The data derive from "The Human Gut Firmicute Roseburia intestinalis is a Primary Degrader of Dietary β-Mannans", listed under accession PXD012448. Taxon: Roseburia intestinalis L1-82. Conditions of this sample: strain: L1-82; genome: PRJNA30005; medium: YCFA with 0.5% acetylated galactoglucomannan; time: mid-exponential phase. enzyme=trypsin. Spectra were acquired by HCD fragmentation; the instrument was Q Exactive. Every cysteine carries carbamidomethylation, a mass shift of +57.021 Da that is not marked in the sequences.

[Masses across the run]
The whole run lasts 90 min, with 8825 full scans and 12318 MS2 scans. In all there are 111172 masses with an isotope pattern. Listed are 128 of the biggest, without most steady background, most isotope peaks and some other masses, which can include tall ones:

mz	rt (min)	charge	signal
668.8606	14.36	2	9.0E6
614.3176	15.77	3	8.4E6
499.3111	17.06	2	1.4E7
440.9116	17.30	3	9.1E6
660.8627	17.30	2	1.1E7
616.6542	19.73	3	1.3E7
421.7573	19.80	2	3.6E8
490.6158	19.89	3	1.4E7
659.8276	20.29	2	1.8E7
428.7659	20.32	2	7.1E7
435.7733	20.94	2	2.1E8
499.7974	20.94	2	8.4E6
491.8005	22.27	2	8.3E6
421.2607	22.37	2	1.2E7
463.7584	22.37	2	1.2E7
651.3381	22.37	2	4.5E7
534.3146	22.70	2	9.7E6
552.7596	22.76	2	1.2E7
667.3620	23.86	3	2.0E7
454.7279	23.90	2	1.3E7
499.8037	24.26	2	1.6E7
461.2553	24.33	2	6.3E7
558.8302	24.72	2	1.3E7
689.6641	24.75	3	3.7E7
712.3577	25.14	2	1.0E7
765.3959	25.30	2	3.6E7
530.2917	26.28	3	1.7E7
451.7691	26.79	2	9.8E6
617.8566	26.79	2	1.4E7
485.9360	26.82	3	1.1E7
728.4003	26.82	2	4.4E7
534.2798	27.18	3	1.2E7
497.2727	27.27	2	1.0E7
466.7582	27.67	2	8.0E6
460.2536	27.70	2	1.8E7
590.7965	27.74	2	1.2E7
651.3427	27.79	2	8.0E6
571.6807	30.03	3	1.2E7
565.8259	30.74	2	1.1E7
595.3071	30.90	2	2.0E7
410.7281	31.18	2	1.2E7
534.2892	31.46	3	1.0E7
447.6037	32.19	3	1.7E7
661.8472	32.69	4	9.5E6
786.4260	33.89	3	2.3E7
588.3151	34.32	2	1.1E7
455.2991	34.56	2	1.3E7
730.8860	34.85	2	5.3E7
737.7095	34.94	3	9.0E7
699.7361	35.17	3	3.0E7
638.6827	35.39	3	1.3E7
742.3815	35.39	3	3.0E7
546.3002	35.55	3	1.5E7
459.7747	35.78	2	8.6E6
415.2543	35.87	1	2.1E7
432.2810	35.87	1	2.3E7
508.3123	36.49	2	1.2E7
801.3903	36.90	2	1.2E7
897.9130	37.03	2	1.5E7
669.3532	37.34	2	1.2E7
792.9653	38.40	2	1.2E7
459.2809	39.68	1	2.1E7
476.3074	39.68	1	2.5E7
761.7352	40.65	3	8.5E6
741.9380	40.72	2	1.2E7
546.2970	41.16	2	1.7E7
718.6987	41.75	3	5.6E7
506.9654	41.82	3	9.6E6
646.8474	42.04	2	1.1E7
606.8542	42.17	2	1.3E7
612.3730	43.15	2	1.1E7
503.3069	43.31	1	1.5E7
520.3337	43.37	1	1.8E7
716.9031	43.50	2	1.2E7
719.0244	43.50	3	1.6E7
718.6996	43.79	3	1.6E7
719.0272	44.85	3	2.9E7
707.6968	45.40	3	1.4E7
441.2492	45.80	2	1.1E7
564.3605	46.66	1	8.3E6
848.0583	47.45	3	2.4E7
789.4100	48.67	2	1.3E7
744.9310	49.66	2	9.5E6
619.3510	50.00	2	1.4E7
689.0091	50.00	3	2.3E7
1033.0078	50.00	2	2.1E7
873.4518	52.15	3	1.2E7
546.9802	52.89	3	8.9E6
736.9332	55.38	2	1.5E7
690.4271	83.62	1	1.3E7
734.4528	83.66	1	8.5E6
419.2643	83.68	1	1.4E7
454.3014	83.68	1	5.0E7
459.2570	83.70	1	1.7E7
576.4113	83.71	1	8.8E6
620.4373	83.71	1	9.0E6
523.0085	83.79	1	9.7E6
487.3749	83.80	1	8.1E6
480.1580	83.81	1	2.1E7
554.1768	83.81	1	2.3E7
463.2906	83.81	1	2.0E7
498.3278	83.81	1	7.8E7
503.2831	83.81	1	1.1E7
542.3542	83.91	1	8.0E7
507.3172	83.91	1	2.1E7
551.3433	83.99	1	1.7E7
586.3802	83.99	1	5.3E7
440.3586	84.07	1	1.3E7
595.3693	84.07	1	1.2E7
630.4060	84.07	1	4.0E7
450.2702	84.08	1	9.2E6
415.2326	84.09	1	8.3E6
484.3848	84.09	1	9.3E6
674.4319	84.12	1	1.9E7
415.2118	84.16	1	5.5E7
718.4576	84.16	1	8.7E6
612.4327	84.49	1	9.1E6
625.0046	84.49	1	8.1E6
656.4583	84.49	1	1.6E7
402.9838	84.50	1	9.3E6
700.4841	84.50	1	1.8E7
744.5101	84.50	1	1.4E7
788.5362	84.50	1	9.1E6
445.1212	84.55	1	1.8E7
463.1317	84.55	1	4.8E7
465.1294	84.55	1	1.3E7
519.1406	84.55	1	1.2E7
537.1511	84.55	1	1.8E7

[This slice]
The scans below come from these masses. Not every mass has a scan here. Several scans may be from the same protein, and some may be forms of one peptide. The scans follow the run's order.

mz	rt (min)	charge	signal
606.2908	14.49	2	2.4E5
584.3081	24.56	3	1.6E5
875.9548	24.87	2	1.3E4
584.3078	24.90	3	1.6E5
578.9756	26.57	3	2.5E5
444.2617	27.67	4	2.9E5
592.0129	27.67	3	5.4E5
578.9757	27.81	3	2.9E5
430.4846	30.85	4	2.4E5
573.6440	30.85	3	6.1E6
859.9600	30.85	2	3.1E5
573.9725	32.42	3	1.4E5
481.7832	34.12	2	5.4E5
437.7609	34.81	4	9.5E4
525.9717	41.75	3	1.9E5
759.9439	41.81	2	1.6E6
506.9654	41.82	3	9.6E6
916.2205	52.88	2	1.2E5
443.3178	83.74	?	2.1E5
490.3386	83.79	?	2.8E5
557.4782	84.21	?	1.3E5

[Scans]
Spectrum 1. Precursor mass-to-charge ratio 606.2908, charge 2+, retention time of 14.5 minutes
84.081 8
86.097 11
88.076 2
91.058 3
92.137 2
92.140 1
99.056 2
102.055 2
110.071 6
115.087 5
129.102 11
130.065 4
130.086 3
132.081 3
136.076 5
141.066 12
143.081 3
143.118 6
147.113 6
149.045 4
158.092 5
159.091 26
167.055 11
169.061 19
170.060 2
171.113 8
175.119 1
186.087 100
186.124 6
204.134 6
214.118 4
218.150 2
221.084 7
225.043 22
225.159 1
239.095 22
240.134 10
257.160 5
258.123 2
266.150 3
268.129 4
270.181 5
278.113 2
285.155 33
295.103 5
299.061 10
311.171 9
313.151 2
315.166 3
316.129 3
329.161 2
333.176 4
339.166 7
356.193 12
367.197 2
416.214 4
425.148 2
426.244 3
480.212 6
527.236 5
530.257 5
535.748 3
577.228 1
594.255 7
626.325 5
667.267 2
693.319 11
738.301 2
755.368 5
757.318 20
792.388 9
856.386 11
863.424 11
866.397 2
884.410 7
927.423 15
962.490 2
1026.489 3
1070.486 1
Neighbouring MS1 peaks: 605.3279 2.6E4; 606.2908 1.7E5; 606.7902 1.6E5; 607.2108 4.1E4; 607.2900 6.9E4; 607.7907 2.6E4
Sequence: ANVAVYNM(+15.99)EGK
Match probability: 99%
Marked peaks: 84.081 (imm(K-NH3)), 102.055 (imm(E)), 129.102 (y1-H2O), 130.086 (y1-NH3), 136.076 (imm(Y)), 143.118 (int. VA-CO), 147.113 (y1), 158.092 (a2), 169.061 (b2-NH3), 171.113 (int. VA), 186.087 (b2), 186.124 (y2-H2O), 204.134 (y2), 214.118 (int. NV), 257.160 (a3), 268.129 (b3-NH3), 270.181 (int. VAV), 278.113 (int. YN), 285.155 (b3), 315.166 (y3-H2O), 333.176 (y3), 339.166 (b4-NH3), 356.193 (b4), 416.214 (y4-CH4SO), 425.148 (int. YNM(+15.99)), 480.212 (y4), 530.257 (y5-CH4SO), 577.228 (y5-NH3), 594.255 (y5), 693.319 (y6-CH4SO), 757.318 (y6), 792.388 (y7-CH4SO), 856.386 (y7), 863.424 (y8-CH4SO), 927.423 (y8), 962.490 (y9-CH4SO), 1026.489 (y9)
Probable co-eluting peptide: AAWEEAEHAAK, 2+, precursor 606.79. Ions: 143.081 (b2), 218.150 (y2), 329.161 (b3), 426.244 (y4), 626.325 (y6), 755.368 (y7), 884.410 (y8), 1070.486 (y9)

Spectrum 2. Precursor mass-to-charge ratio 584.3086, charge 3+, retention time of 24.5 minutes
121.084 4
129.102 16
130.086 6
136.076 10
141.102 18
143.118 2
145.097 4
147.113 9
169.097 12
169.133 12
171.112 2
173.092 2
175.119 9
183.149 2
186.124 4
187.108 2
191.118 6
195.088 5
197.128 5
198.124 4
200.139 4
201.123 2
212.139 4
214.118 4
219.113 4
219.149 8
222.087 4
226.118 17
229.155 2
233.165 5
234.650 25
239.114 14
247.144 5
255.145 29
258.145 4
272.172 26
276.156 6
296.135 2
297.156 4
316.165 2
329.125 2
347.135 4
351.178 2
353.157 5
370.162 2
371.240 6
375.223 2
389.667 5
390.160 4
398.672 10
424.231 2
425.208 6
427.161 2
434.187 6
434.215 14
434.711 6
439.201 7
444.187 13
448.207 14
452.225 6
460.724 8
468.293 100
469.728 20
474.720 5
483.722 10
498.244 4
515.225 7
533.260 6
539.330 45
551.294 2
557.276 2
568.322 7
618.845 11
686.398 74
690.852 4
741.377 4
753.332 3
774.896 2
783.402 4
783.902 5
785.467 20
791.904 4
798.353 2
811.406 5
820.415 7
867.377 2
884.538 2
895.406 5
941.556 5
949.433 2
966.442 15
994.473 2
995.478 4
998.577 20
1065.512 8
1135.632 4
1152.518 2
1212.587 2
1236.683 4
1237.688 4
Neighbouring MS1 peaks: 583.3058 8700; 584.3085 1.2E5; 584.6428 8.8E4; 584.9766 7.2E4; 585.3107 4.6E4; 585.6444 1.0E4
Sequence: APQW(+31.99)THGGVVFAPVPR
Match probability: 90%
Marked peaks: 141.102 (a2), 169.097 (b2), 169.133 (int. PV-CO), 175.119 (y1), 186.124 (y3 2+), 191.118 (int. FA-CO), 195.088 (int. HG), 197.128 (int. PV), 198.124 (int. PQ-CO), 214.118 (int. GGV), 219.113 (int. FA), 219.149 (int. VF-CO), 226.118 (int. PQ), 234.650 (y4 2+), 239.114 (int. TH), 247.144 (int. VF), 255.145 (y2-NH3), 272.172 (y2), 296.135 (int. THG), 297.156 (b3), 316.165 (int. FAP), 347.135 (int. QW(+31.99)), 351.178 (int. HGGV), 353.157 (int. THGG), 371.240 (y3), 434.187 (b8 2+), 444.187 (int. PQW(+31.99)), 468.293 (y4), 474.720 (b9-H2O 2+), 483.722 (b9 2+), 515.225 (b4), 533.260 (b10 2+), 539.330 (y5), 568.322 (y11 2+), 618.845 (y12 2+), 686.398 (y6), 753.332 (b6), 783.402 (y14-NH3 2+), 783.902 (y14-NH3 2+ isotope), 785.467 (y7), 791.904 (y14 2+), 867.377 (b8), 884.538 (y8), 941.556 (y9), 966.442 (b9), 998.577 (y10), 1065.512 (b10), 1135.632 (y11), 1212.587 (b11), 1236.683 (y12), 1237.688 (y12 isotope)

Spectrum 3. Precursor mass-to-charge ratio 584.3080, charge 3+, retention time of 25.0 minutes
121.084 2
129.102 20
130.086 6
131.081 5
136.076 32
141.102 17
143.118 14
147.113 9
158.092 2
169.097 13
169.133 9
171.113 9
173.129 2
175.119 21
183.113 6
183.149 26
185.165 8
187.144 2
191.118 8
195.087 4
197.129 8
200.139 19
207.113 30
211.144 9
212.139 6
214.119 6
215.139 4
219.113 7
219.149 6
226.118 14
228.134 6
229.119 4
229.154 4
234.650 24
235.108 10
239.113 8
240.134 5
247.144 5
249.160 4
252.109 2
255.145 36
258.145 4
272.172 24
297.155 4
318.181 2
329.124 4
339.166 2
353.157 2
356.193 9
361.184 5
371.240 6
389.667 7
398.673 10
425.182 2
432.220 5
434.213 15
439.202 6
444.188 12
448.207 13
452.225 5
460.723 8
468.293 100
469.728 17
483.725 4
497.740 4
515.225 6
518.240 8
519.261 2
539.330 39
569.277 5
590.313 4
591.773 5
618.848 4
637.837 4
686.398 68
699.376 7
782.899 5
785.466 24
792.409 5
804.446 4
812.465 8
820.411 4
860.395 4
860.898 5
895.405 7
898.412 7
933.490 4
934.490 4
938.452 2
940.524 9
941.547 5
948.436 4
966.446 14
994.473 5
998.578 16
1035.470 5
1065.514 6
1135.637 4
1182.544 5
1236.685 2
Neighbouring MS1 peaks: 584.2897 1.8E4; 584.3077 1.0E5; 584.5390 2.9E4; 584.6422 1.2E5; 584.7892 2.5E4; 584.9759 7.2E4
Same precursor as scan 2 and at about the same time. The peaks in common include scan 2's y5, y6, y7, y9, y10, y11, y12 and y12 2+.
Sequence: APQW(+31.99)THGGVVFAPVPR
Match probability: 90%
Marked peaks: 141.102 (a2), 158.092 (y1-NH3), 169.097 (b2), 169.133 (int. PV-CO), 175.119 (y1), 191.118 (int. FA-CO), 195.087 (int. HG), 197.129 (int. PV), 214.119 (int. GGV), 219.113 (int. FA), 219.149 (int. VF-CO), 226.118 (int. PQ), 234.650 (y4 2+), 239.113 (int. TH), 247.144 (int. VF), 252.109 (int. HGG), 255.145 (y2-NH3), 272.172 (y2), 297.155 (b3), 318.181 (int. VFA), 353.157 (int. THGG), 371.240 (y3), 425.182 (b8-H2O 2+), 444.188 (int. PQW(+31.99)), 468.293 (y4), 483.725 (b9 2+), 515.225 (b4), 539.330 (y5), 618.848 (y12 2+), 686.398 (y6), 782.899 (y14-H2O 2+), 785.466 (y7), 938.452 (a9), 941.547 (y9), 948.436 (b9-H2O), 966.446 (b9), 998.578 (y10), 1065.514 (b10), 1135.637 (y11), 1236.685 (y12)

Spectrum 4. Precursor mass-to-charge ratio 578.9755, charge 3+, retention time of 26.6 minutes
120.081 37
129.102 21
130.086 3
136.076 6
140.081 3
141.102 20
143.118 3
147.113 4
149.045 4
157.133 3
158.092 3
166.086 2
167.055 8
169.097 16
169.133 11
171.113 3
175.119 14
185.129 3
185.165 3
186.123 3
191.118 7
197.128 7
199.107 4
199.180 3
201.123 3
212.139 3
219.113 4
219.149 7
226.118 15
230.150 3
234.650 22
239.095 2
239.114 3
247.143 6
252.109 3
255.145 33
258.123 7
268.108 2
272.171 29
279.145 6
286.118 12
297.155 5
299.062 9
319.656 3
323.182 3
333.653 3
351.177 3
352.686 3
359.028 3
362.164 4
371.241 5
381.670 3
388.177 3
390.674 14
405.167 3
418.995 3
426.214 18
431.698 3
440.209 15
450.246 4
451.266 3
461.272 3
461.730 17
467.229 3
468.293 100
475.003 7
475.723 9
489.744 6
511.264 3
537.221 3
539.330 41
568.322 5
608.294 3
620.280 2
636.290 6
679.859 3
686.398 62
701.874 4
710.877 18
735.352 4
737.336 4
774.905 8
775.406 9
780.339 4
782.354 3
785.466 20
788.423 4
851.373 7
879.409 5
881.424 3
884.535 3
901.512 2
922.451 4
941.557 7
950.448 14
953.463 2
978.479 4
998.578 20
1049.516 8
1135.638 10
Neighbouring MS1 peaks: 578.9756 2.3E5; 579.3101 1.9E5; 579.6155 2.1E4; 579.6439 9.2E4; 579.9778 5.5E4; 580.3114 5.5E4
Against scan 3, this peptide measures about 16.00 Da lighter. The peaks in common include scan 3's y4, y4 2+, y5, y6, y7, y9, y10 and y11. Shifted by that mass, divided by the ion's charge: scan 3's b9 to 950.448, b9 2+ to 475.723, b10 to 1049.516.
Sequence: APQW(+15.99)THGGVVFAPVPR
Match probability: 75%
Lower-ranked matches: none of these (25%)
Marked peaks: 120.081 (imm(F)), 141.102 (a2), 158.092 (y1-NH3), 169.097 (b2), 169.133 (int. PV-CO), 175.119 (y1), 186.123 (y3 2+), 191.118 (int. FA-CO), 197.128 (int. PV), 219.113 (int. FA), 219.149 (int. VF-CO), 226.118 (int. PQ), 234.650 (y4 2+), 239.114 (int. TH), 247.143 (int. VF), 252.109 (int. HGG), 255.145 (y2-NH3), 272.171 (y2), 279.145 (b3-H2O), 297.155 (b3), 351.177 (int. HGGV), 371.241 (y3), 451.266 (y4-NH3), 468.293 (y4), 475.723 (b9 2+), 539.330 (y5), 568.322 (y11 2+), 686.398 (y6), 710.877 (y13-H2O 2+), 737.336 (b6), 774.905 (y14-H2O 2+), 775.406 (y14-NH3 2+), 785.466 (y7), 851.373 (b8), 884.535 (y8), 922.451 (a9), 941.557 (y9), 950.448 (b9), 998.578 (y10), 1049.516 (b10), 1135.638 (y11)

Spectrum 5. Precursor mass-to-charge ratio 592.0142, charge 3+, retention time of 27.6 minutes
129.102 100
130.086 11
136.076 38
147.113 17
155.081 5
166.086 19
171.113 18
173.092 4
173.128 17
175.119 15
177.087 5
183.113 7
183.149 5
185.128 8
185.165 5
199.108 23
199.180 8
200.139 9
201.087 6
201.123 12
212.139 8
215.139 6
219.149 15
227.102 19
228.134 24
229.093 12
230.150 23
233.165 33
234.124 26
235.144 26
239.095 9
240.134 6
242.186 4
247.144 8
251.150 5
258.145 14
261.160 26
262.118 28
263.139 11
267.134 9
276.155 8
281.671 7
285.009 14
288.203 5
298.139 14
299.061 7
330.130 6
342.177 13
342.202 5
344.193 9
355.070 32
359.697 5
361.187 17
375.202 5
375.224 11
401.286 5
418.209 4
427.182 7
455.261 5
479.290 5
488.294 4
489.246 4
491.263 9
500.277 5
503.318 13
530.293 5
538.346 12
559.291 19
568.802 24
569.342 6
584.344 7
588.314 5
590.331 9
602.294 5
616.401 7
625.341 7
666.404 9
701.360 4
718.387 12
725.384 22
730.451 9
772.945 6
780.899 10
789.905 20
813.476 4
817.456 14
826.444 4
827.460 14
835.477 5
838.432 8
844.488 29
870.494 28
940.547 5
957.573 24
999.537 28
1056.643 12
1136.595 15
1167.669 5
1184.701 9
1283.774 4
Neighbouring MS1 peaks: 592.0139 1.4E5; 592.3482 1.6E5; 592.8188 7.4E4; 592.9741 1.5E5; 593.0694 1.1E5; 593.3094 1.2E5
Sequence: TKNFVQVLNNLKVEK
Match probability: 99%
Marked peaks: 129.102 (y1-H2O), 130.086 (y1-NH3), 147.113 (y1), 212.139 (b2-H2O), 230.150 (b2), 258.145 (y2-H2O), 276.155 (y2), 342.177 (int. LNN), 344.193 (b3), 359.697 (b6 2+), 361.187 (int. NFV), 375.202 (int. FVQ), 375.224 (y3), 455.261 (int. QVLN), 479.290 (y8 2+), 489.246 (int. NFVQ), 491.263 (b4), 503.318 (y4), 584.344 (y10-NH3 2+), 590.331 (b5), 616.401 (y5), 701.360 (b6-NH3), 718.387 (b6), 730.451 (y6), 772.945 (y13 2+), 817.456 (b7), 827.460 (y7-NH3), 844.488 (y7), 940.547 (y8-NH3), 957.573 (y8), 1056.643 (y9), 1167.669 (y10-NH3), 1184.701 (y10), 1283.774 (y11)

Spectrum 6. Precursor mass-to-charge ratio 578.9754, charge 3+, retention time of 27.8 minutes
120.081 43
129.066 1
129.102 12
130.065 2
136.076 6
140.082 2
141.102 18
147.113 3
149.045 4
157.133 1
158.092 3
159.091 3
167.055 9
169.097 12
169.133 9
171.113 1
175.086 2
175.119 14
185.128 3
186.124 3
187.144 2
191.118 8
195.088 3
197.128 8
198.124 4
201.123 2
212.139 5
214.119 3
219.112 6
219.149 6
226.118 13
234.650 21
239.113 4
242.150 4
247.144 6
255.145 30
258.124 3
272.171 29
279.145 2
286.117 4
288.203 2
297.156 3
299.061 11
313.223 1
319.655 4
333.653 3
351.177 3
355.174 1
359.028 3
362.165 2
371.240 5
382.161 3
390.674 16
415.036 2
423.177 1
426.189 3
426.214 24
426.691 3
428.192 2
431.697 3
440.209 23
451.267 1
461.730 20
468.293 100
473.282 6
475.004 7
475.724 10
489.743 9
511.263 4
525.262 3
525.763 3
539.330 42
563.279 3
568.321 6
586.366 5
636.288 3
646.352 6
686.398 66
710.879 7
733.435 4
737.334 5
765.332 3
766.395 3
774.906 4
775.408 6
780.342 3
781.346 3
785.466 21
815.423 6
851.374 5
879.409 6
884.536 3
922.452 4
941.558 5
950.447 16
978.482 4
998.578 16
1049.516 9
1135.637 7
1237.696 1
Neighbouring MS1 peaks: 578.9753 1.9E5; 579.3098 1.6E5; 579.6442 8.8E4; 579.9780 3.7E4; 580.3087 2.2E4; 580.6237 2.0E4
Compared with scan 3, this peptide measures about 16.00 Da lighter. Shared peaks include that scan's y4, y4 2+, y5, y6, y7, y9, y10 and y11. Moved by the same mass, divided by the ion's charge: that scan's b9 to 950.447, b9 2+ to 475.724, b10 to 1049.516.
Sequence: APQW(+15.99)THGGVVFAPVPR
Match probability: 75%
Lower-ranked matches: none of these (25%)
Marked peaks: 120.081 (imm(F)), 141.102 (a2), 158.092 (y1-NH3), 159.091 (imm(W)), 169.097 (b2), 169.133 (int. PV-CO), 175.119 (y1), 186.124 (y3 2+), 191.118 (int. FA-CO), 195.088 (int. HG), 197.128 (int. PV), 198.124 (int. PQ-CO), 214.119 (int. GGV), 219.112 (int. FA), 219.149 (int. VF-CO), 226.118 (int. PQ), 234.650 (y4 2+), 239.113 (int. TH), 247.144 (int. VF), 255.145 (y2-NH3), 272.171 (y2), 279.145 (b3-H2O), 297.156 (b3), 351.177 (int. HGGV), 371.240 (y3), 426.189 (b8 2+), 426.691 (b8 2+ isotope), 428.192 (int. PQW(+15.99)), 451.267 (y4-NH3), 468.293 (y4), 475.724 (b9 2+), 525.262 (b10 2+), 525.763 (b10 2+ isotope), 539.330 (y5), 568.321 (y11 2+), 686.398 (y6), 710.879 (y13-H2O 2+), 737.334 (b6), 774.906 (y14-H2O 2+), 775.408 (y14-H2O 2+ isotope), 785.466 (y7), 851.374 (b8), 884.536 (y8), 922.452 (a9), 941.558 (y9), 950.447 (b9), 998.578 (y10), 1049.516 (b10), 1135.637 (y11)

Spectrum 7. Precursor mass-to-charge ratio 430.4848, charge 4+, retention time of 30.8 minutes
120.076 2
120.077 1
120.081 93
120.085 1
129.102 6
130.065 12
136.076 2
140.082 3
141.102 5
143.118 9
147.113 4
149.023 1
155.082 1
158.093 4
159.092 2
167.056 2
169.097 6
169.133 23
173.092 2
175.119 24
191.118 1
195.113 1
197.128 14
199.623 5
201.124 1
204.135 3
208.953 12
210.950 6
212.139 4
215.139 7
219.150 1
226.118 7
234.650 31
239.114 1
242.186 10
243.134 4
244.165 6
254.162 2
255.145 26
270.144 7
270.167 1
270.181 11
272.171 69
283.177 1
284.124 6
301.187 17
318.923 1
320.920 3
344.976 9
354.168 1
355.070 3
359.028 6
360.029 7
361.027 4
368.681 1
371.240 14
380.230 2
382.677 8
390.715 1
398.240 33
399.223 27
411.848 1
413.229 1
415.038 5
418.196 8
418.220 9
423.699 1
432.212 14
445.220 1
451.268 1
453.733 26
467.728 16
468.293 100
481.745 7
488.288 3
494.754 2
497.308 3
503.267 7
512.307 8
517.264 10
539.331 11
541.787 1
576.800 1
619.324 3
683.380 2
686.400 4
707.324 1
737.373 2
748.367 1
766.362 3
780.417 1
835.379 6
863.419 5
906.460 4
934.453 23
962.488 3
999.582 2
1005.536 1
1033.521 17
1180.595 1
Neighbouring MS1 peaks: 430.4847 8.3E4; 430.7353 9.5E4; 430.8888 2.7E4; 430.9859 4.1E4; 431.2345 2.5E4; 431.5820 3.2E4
Against scan 3, this peptide measures about 31.99 Da lighter. Shared peaks include scan 3's b2, y1, y2, y3, y4, y4 2+, y5 and y6. Moved by the same mass, divided by the ion's charge: that scan's b9 to 934.453, b9 2+ to 467.728, b10 to 1033.521.
Sequence: APQWTHGGVVFAPVPR
Match probability: 99%
Marked peaks: 120.081 (imm(F)), 141.102 (a2), 158.093 (y1-NH3), 159.092 (imm(W)), 169.097 (b2), 169.133 (int. PV-CO), 175.119 (y1), 197.128 (int. PV), 226.118 (int. PQ), 234.650 (y4 2+), 239.114 (int. TH), 254.162 (y2-H2O), 255.145 (y2-NH3), 270.167 (y5 2+), 272.171 (y2), 371.240 (y3), 418.196 (b8 2+), 451.268 (y4-NH3), 467.728 (b9 2+), 468.293 (y4), 517.264 (b10 2+), 539.331 (y5), 686.400 (y6), 707.324 (int. PQWTHG), 835.379 (b8), 906.460 (a9), 934.453 (b9), 1033.521 (b10), 1180.595 (b11)

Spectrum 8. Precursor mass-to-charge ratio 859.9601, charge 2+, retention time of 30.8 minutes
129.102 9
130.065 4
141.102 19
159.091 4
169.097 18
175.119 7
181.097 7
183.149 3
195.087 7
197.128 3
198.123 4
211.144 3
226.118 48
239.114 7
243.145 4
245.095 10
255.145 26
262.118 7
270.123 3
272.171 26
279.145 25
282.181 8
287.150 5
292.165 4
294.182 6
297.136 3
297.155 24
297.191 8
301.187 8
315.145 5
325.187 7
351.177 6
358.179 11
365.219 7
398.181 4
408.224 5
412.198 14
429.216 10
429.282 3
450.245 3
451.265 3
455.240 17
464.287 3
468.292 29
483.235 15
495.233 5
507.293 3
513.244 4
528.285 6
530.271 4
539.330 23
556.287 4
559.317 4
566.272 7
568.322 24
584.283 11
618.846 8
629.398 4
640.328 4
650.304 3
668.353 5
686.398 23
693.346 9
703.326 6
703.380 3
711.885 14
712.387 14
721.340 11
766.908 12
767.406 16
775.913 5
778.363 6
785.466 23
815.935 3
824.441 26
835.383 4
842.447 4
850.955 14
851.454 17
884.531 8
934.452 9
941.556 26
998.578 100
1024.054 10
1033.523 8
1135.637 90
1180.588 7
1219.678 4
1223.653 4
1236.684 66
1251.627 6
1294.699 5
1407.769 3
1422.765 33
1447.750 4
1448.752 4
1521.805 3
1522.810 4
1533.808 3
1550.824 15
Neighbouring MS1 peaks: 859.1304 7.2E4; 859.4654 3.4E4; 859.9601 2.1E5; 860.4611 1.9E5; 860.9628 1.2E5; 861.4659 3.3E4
The same neutral mass as scan 7, at another charge and at about the same time. Shared peaks include scan 7's b9, b10, b11, y1, y2, y4, y5 and y6.
Sequence: APQWTHGGVVFAPVPR
Match probability: 99%
Marked peaks: 141.102 (a2), 159.091 (imm(W)), 169.097 (b2), 175.119 (y1), 195.087 (int. HG), 197.128 (int. PV), 198.123 (int. PQ-CO), 226.118 (int. PQ), 239.114 (int. TH), 255.145 (y2-NH3), 272.171 (y2), 279.145 (b3-H2O), 287.150 (int. QW-CO), 294.182 (int. PVP), 297.155 (b3), 315.145 (int. QW), 351.177 (int. HGGV), 365.219 (int. APVP), 412.198 (int. PQW), 451.265 (y4-NH3), 455.240 (a4), 468.292 (y4), 483.235 (b4), 513.244 (int. PQWT), 539.330 (y5), 556.287 (a5), 566.272 (b5-H2O), 568.322 (y11 2+), 584.283 (b5), 618.846 (y12 2+), 650.304 (int. PQWTH), 686.398 (y6), 693.346 (a6), 703.326 (b6-H2O), 711.885 (y13 2+), 712.387 (y13 2+ isotope), 721.340 (b6), 766.908 (y14-H2O 2+), 767.406 (y14-NH3 2+), 775.913 (y14 2+), 778.363 (b7), 785.466 (y7), 815.935 (y15-NH3 2+), 824.441 (y15 2+), 835.383 (b8), 850.955 (p-H2O 2+), 851.454 (p-NH3 2+), 884.531 (y8), 934.452 (b9), 941.556 (y9), 998.578 (y10), 1033.523 (b10), 1135.637 (y11), 1180.588 (b11), 1236.684 (y12), 1251.627 (b12), 1422.765 (y13), 1447.750 (b14), 1448.752 (b14 isotope), 1533.808 (y14-NH3), 1550.824 (y14)
Probable co-eluting peptide: M(+15.99)PIAVPAGVTVDIAENNHVTVKGPK, 3+, precursor 858.46. Ions: 245.095 (b2), 301.187 (y3), 358.179 (b3), 429.216 (b4), 429.282 (y4), 528.285 (b5), 629.398 (y6), 1521.805 (y14)

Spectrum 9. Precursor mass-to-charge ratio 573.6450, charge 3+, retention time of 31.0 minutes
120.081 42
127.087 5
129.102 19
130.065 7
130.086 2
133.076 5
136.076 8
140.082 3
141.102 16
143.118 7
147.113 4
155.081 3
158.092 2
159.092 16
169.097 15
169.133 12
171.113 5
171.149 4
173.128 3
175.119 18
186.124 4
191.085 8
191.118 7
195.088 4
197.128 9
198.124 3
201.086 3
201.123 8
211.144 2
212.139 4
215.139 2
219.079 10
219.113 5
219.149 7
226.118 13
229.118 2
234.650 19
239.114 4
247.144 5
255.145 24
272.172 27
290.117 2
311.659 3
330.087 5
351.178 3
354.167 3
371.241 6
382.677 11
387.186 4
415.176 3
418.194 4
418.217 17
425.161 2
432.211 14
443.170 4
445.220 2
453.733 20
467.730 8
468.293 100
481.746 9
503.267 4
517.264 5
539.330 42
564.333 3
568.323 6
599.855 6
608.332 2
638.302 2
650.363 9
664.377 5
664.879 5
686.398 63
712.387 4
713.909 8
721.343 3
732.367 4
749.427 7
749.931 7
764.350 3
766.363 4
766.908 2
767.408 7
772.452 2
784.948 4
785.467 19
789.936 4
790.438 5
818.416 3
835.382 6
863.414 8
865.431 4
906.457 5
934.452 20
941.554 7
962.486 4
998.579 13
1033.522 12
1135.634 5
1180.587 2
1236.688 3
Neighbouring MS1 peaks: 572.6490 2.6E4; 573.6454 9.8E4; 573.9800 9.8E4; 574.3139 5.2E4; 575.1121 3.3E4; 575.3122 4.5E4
Same neutral mass as scan 7, in a different charge state and at about the same time. Shared peaks include that scan's b11, y1, y2, y3, y4, y4 2+, y5 and y6.
Sequence: APQWTHGGVVFAPVPR
Match probability: 99%
Marked peaks: 120.081 (imm(F)), 141.102 (a2), 158.092 (y1-NH3), 159.092 (imm(W)), 169.097 (b2), 169.133 (int. PV-CO), 175.119 (y1), 186.124 (y3 2+), 191.118 (int. FA-CO), 195.088 (int. HG), 197.128 (int. PV), 198.124 (int. PQ-CO), 219.113 (int. FA), 219.149 (int. VF-CO), 226.118 (int. PQ), 234.650 (y4 2+), 239.114 (int. TH), 247.144 (int. VF), 255.145 (y2-NH3), 272.172 (y2), 351.178 (int. HGGV), 371.241 (y3), 418.194 (b8 2+), 467.730 (b9 2+), 468.293 (y4), 517.264 (b10 2+), 539.330 (y5), 568.323 (y11 2+), 686.398 (y6), 721.343 (b6), 766.908 (y14-H2O 2+), 767.408 (y14-NH3 2+), 785.467 (y7), 835.382 (b8), 906.457 (a9), 934.452 (b9), 941.554 (y9), 998.579 (y10), 1033.522 (b10), 1135.634 (y11), 1180.587 (b11), 1236.688 (y12)

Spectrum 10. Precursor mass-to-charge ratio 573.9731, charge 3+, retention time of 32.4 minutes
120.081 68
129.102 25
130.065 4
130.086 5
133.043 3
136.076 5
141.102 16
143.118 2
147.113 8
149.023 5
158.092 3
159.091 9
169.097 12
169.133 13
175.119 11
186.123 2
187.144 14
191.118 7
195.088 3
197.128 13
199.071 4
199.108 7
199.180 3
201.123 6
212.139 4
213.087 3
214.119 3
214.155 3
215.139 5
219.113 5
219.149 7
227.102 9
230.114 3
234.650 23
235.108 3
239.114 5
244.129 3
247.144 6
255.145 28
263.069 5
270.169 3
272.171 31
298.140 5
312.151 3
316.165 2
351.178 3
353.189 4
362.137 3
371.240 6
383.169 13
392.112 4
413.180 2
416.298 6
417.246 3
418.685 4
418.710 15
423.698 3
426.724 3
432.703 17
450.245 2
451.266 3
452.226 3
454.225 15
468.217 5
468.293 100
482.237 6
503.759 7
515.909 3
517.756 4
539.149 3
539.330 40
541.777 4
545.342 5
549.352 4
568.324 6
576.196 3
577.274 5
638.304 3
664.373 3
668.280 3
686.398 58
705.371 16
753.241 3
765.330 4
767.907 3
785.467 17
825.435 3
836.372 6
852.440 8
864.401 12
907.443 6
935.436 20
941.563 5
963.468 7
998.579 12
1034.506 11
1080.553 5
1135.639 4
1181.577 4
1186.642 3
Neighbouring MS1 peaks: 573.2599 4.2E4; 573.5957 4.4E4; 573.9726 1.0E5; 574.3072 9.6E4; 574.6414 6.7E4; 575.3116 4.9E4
Relative to scan 9, the neutral mass is about 0.98 Da heavier. The peaks in common include that scan's y4 2+, y5, y6, y7, y9, y10, y11 and y11 2+. Shifted by that mass, divided by the ion's charge: scan 9's b8 to 836.372, b8 2+ to 418.685, b9 to 935.436, b9 2+ to 468.217, b10 to 1034.506.
Sequence: APQ(+0.98)WTHGGVVFAPVPR
Match probability: 99%
Marked peaks: 120.081 (imm(F)), 141.102 (a2), 158.092 (y1-NH3), 159.091 (imm(W)), 169.097 (b2), 169.133 (int. PV-CO), 175.119 (y1), 186.123 (y3 2+), 191.118 (int. FA-CO), 195.088 (int. HG), 197.128 (int. PV), 199.108 (int. PQ(+0.98)-CO), 214.119 (int. GGV), 219.113 (int. FA), 219.149 (int. VF-CO), 227.102 (int. PQ(+0.98)), 234.650 (y4 2+), 239.114 (int. TH), 247.144 (int. VF), 255.145 (y2-NH3), 270.169 (y5 2+), 272.171 (y2), 298.140 (b3), 316.165 (int. FAP), 351.178 (int. HGGV), 371.240 (y3), 413.180 (int. PQ(+0.98)W), 417.246 (int. VVFA), 418.685 (b8 2+), 451.266 (y4-NH3), 468.217 (b9 2+), 468.293 (y4), 517.756 (b10 2+), 539.330 (y5), 568.324 (y11 2+), 686.398 (y6), 785.467 (y7), 836.372 (b8), 907.443 (a9), 935.436 (b9), 941.563 (y9), 998.579 (y10), 1034.506 (b10), 1135.639 (y11), 1181.577 (b11)

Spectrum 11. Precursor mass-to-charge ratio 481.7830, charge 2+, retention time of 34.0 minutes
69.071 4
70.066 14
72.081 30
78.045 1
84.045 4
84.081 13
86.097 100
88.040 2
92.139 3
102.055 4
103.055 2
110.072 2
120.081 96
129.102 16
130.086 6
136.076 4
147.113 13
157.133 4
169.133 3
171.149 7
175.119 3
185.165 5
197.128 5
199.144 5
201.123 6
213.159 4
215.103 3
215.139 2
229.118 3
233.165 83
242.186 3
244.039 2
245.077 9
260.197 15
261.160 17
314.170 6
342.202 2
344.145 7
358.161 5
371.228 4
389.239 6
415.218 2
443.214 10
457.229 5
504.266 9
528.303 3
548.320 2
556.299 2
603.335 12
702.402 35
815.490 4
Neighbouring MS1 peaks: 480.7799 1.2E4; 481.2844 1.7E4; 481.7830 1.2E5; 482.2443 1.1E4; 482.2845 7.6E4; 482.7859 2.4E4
Sequence: FIVVDELK
Match probability: 99%
Marked peaks: 72.081 (imm(V)), 84.045 (imm(E-H2O)), 84.081 (imm(K-NH3)), 86.097 (imm(L/I)), 88.040 (imm(D)), 102.055 (imm(E)), 120.081 (imm(F)), 129.102 (y1-H2O), 130.086 (y1-NH3), 147.113 (y1), 171.149 (int. VV-CO), 185.165 (int. IV-CO), 199.144 (int. VV), 213.159 (int. IV), 215.103 (int. VD), 233.165 (a2), 242.186 (y2-H2O), 245.077 (int. DE), 260.197 (y2), 261.160 (b2), 314.170 (int. VVD), 344.145 (int. VDE), 358.161 (int. DEL), 371.228 (y3-H2O), 389.239 (y3), 443.214 (int. VVDE), 457.229 (int. VDEL), 504.266 (y4), 603.335 (y5), 702.402 (y6), 815.490 (y7)

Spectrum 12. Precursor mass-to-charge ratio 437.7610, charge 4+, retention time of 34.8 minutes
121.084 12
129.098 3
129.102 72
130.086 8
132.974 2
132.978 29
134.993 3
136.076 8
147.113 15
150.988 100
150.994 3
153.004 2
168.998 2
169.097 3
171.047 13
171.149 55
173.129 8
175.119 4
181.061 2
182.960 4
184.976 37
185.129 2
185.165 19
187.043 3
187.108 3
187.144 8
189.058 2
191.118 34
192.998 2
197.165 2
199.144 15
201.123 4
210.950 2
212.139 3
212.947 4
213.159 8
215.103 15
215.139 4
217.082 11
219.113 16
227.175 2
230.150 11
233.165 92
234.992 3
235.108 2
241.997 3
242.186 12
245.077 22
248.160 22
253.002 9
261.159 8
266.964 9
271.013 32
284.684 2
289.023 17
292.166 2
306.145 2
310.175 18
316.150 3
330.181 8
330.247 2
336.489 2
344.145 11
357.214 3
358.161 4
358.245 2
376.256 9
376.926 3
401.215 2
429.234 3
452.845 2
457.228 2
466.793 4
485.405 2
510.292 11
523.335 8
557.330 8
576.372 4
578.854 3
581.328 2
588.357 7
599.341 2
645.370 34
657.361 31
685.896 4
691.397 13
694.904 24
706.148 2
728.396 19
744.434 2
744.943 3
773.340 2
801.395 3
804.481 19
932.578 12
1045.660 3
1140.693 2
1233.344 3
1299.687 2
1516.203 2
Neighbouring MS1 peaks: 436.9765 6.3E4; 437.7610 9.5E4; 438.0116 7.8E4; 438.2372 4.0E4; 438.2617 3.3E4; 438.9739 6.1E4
Against scan 11, this peptide measures about 785.46 Da heavier. Recurring here: that scan's b2 and y1. Moved by the same mass: that scan's y2 to 1045.660 (y9 here).
Sequence: FIVVDELKLDSIKTK
Match probability: 99%
Marked peaks: 129.102 (y1-H2O), 130.086 (y1-NH3), 147.113 (y1), 230.150 (y2-H2O), 233.165 (a2), 248.160 (y2), 261.159 (b2), 316.150 (int. LDS), 344.145 (int. VDE), 357.214 (int. KLD), 358.161 (int. DEL), 358.245 (y3-H2O), 376.256 (y3), 429.234 (int. LDSI), 457.228 (int. VDEL), 466.793 (y8 2+), 523.335 (y9 2+), 576.372 (y5), 578.854 (y10-H2O 2+), 645.370 (y11 2+), 685.896 (y12-H2O 2+), 691.397 (y6), 694.904 (y12 2+), 744.434 (y13 2+), 804.481 (y7), 932.578 (y8), 1045.660 (y9)

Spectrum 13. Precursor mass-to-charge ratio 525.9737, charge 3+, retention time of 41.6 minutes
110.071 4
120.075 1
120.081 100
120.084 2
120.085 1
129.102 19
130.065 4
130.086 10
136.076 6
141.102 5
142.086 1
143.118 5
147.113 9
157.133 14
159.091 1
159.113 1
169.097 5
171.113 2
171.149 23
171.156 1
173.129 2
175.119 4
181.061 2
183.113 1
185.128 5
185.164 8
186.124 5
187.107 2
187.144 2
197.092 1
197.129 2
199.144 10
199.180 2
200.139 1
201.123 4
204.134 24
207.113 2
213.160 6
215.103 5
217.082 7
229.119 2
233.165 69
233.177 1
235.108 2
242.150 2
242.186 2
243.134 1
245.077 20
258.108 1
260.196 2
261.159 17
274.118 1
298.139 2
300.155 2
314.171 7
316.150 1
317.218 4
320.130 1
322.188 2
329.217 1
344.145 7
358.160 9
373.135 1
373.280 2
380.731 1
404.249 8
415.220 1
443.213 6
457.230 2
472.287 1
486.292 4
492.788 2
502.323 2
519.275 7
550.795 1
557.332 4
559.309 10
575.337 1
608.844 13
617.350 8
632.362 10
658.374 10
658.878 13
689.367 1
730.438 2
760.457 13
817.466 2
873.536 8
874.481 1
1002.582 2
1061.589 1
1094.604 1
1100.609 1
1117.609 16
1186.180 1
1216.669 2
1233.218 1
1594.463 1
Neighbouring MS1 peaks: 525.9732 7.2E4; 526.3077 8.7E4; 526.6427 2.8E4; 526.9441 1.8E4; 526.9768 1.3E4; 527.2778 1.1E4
Sequence: no peptide assigned

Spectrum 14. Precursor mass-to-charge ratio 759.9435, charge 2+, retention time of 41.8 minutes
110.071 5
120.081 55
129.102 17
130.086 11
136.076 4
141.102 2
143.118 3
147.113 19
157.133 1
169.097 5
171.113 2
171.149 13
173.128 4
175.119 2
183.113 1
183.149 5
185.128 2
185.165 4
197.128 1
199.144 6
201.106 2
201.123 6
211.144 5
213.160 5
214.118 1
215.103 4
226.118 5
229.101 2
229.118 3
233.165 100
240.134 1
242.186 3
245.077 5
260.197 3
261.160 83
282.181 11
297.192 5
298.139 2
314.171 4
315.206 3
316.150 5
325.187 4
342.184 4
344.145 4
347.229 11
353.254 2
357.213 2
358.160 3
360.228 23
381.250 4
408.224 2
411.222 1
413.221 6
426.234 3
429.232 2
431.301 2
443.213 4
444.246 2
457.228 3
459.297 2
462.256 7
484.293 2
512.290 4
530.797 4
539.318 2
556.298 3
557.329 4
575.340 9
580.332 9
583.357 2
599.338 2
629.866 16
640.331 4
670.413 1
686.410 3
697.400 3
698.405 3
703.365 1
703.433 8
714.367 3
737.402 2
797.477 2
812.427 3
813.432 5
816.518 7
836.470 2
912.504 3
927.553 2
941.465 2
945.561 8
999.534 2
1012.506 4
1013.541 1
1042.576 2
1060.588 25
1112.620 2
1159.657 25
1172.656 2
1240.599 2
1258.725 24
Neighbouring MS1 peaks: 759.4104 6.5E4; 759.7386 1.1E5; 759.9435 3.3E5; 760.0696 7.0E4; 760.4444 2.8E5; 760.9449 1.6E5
Compared with scan 12, the neutral mass is about 229.14 Da lighter. Shared peaks include scan 12's b2 and y1. Shifted by that mass: that scan's y5 to 347.229 (y3 here), y6 to 462.256 (y4 here), y7 to 575.340 (y5 here), y8 to 703.433 (y6 here), y9 to 816.518 (y7 here).
Sequence: FIVVDELKLDSIK
Match probability: 99%
Marked peaks: 120.081 (imm(F)), 129.102 (y1-H2O), 130.086 (y1-NH3), 147.113 (y1), 171.149 (int. VV-CO), 173.128 (int. SI-CO), 183.113 (int. SI-H2O), 185.165 (int. IV-CO), 199.144 (int. VV), 201.123 (int. SI), 213.160 (int. IV), 215.103 (int. VD), 229.118 (int. LD), 233.165 (a2), 242.186 (y2-H2O), 245.077 (int. DE), 260.197 (y2), 261.160 (b2), 298.139 (int. LDS-H2O), 314.171 (int. VVD), 316.150 (int. LDS), 344.145 (int. VDE), 347.229 (y3), 357.213 (int. KLD), 358.160 (int. DEL), 360.228 (b3), 429.232 (int. LDSI), 431.301 (a4), 443.213 (int. VVDE), 444.246 (y4-H2O), 457.228 (int. VDEL), 459.297 (b4), 462.256 (y4), 530.797 (y9 2+), 557.329 (y5-H2O), 575.340 (y5), 580.332 (y10 2+), 629.866 (y11 2+), 686.410 (y12 2+), 703.365 (b6), 703.433 (y6), 816.518 (y7), 927.553 (y8-H2O), 945.561 (y8), 1042.576 (y9-H2O), 1060.588 (y9), 1159.657 (y10), 1172.656 (b10), 1258.725 (y11)

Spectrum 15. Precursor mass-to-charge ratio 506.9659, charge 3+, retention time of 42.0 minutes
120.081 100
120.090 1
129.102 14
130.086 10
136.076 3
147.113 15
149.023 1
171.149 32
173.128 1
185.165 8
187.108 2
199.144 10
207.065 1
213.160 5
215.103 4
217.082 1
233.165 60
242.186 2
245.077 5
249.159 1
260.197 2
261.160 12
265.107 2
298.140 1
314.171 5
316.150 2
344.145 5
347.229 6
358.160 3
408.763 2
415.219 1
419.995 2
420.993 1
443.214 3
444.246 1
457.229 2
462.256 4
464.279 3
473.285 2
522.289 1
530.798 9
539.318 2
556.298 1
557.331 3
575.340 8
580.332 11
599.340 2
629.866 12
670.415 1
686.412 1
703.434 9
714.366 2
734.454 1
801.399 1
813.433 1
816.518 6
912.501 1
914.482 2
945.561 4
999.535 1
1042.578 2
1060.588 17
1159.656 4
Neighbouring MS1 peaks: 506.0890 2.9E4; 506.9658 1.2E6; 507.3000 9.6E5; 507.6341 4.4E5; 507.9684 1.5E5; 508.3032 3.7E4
The same neutral mass as scan 14, at another charge and at about the same time. Shared peaks include scan 14's y7, y8, y9, y9 2+, y10, y10 2+, y11 2+ and y12 2+.
Sequence: FIVVDELKLDSIK
Match probability: 99%
Marked peaks: 120.081 (imm(F)), 129.102 (y1-H2O), 130.086 (y1-NH3), 147.113 (y1), 171.149 (int. VV-CO), 185.165 (int. IV-CO), 187.108 (int. VD-CO), 199.144 (int. VV), 213.160 (int. IV), 215.103 (int. VD), 217.082 (int. DE-CO), 233.165 (a2), 242.186 (y2-H2O), 245.077 (int. DE), 260.197 (y2), 261.160 (b2), 298.140 (int. LDS-H2O), 314.171 (int. VVD), 316.150 (int. LDS), 344.145 (int. VDE), 347.229 (y3), 358.160 (int. DEL), 408.763 (y7 2+), 443.214 (int. VVDE), 444.246 (y4-H2O), 457.229 (int. VDEL), 462.256 (y4), 464.279 (y8-H2O 2+), 473.285 (y8 2+), 522.289 (y9-NH3 2+), 530.798 (y9 2+), 557.331 (y5-H2O), 575.340 (y5), 580.332 (y10 2+), 629.866 (y11 2+), 686.412 (y12 2+), 703.434 (y6), 816.518 (y7), 945.561 (y8), 1042.578 (y9-H2O), 1060.588 (y9), 1159.656 (y10)

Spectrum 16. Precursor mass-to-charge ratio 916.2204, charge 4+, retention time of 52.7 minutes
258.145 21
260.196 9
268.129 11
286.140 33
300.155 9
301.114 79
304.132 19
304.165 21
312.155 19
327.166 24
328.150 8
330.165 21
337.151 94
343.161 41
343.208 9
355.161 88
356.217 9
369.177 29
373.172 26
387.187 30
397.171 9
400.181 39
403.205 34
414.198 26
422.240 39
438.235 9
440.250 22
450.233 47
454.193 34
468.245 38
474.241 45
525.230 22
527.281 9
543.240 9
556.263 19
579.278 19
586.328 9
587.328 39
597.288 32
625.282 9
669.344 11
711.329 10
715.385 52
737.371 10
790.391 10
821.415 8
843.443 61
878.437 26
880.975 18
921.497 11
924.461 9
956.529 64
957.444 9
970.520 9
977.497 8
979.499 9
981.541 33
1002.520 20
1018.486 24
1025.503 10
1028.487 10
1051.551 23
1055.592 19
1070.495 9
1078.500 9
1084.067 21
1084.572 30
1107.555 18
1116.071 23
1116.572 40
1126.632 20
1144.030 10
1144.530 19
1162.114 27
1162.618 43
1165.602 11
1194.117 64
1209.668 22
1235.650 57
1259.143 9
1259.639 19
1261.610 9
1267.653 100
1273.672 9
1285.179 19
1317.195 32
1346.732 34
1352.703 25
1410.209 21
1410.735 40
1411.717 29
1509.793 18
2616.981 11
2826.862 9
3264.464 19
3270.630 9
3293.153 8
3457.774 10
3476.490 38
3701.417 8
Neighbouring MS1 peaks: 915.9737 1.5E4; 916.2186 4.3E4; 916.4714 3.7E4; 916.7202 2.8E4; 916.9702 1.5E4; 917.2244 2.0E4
Sequence: EVGSLELNDAVFGVEVNEHLVHM(+15.99)AVLQQLANNR as its M+1 isotope
Match probability: 99%
Marked peaks: 258.145 (a3), 268.129 (b3-H2O), 286.140 (b3), 301.114 (int. NDA), 304.165 (int. VFG), 312.155 (int. SLE-H2O), 330.165 (int. SLE), 343.161 (int. LND), 355.161 (b4-H2O), 356.217 (int. LEL), 373.172 (b4), 387.187 (int. GSLE), 400.181 (int. NDAV), 403.205 (y3), 414.198 (int. LNDA), 468.245 (b5-H2O), 474.241 (y4), 587.328 (y5), 597.288 (b6-H2O), 715.385 (y6), 843.443 (y7), 956.529 (y8), 957.444 (b9), 1025.503 (b28 3+), 1028.487 (b10), 1051.551 (y18 2+), 1055.592 (y9), 1084.067 (y19-CH4SO 2+), 1084.572 (y19-CH4SO 2+ isotope), 1107.555 (y19-NH3 2+), 1116.071 (y19 2+), 1116.572 (y19 2+ isotope), 1126.632 (y10), 1162.114 (y21-CH4SO 2+), 1162.618 (y21-CH4SO 2+ isotope), 1165.602 (y20 2+), 1194.117 (y21 2+), 1209.668 (y11-CH4SO), 1235.650 (y22-CH4SO 2+), 1259.143 (y22-NH3 2+), 1259.639 (y22-NH3 2+ isotope), 1267.653 (y22 2+), 1273.672 (y11), 1285.179 (y23-CH4SO 2+), 1317.195 (y23 2+), 1346.732 (y12-CH4SO), 1352.703 (y24 2+), 1410.209 (y25 2+), 1410.735 (y12), 1509.793 (y13)

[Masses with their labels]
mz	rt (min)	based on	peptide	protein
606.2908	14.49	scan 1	ANVAVYNM(+15.99)EGK	rplD
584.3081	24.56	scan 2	APQW(+31.99)THGGVVFAPVPR	rplD
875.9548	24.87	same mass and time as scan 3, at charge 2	APQW(+31.99)THGGVVFAPVPR	rplD
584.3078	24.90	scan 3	APQW(+31.99)THGGVVFAPVPR	rplD
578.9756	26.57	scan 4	APQW(+15.99)THGGVVFAPVPR (uncertain)	rplD, if the peptide is right
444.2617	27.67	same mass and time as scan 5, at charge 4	TKNFVQVLNNLKVEK	rplD
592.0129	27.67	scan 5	TKNFVQVLNNLKVEK	rplD
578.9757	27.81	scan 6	APQW(+15.99)THGGVVFAPVPR (uncertain)	rplD, if the peptide is right
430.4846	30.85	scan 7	APQWTHGGVVFAPVPR	rplD
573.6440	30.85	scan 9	APQWTHGGVVFAPVPR	rplD
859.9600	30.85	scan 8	APQWTHGGVVFAPVPR	rplD
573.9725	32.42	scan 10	APQ(+0.98)WTHGGVVFAPVPR	rplD
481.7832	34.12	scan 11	FIVVDELK	rplD
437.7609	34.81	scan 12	FIVVDELKLDSIKTK	rplD
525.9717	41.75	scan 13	unlabelled	-
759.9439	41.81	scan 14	FIVVDELKLDSIK	rplD
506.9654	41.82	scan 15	FIVVDELKLDSIK	rplD
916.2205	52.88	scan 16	EVGSLELNDAVFGVEVNEHLVHM(+15.99)AVLQQLANNR as its M+1 isotope	rplD
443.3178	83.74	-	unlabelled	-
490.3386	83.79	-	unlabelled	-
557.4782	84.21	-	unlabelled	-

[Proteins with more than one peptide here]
- Scans 1, 2, 3, 5, 7, 8, 9, 10, 11, 12, 14, 15 and 16: 7 peptides of Large ribosomal subunit protein uL4 (rplD, C7GD04). These scans cover residues 2-45, 80-95 and 123-150 of its 206 residues. Scans 4 and 6 may belong here too.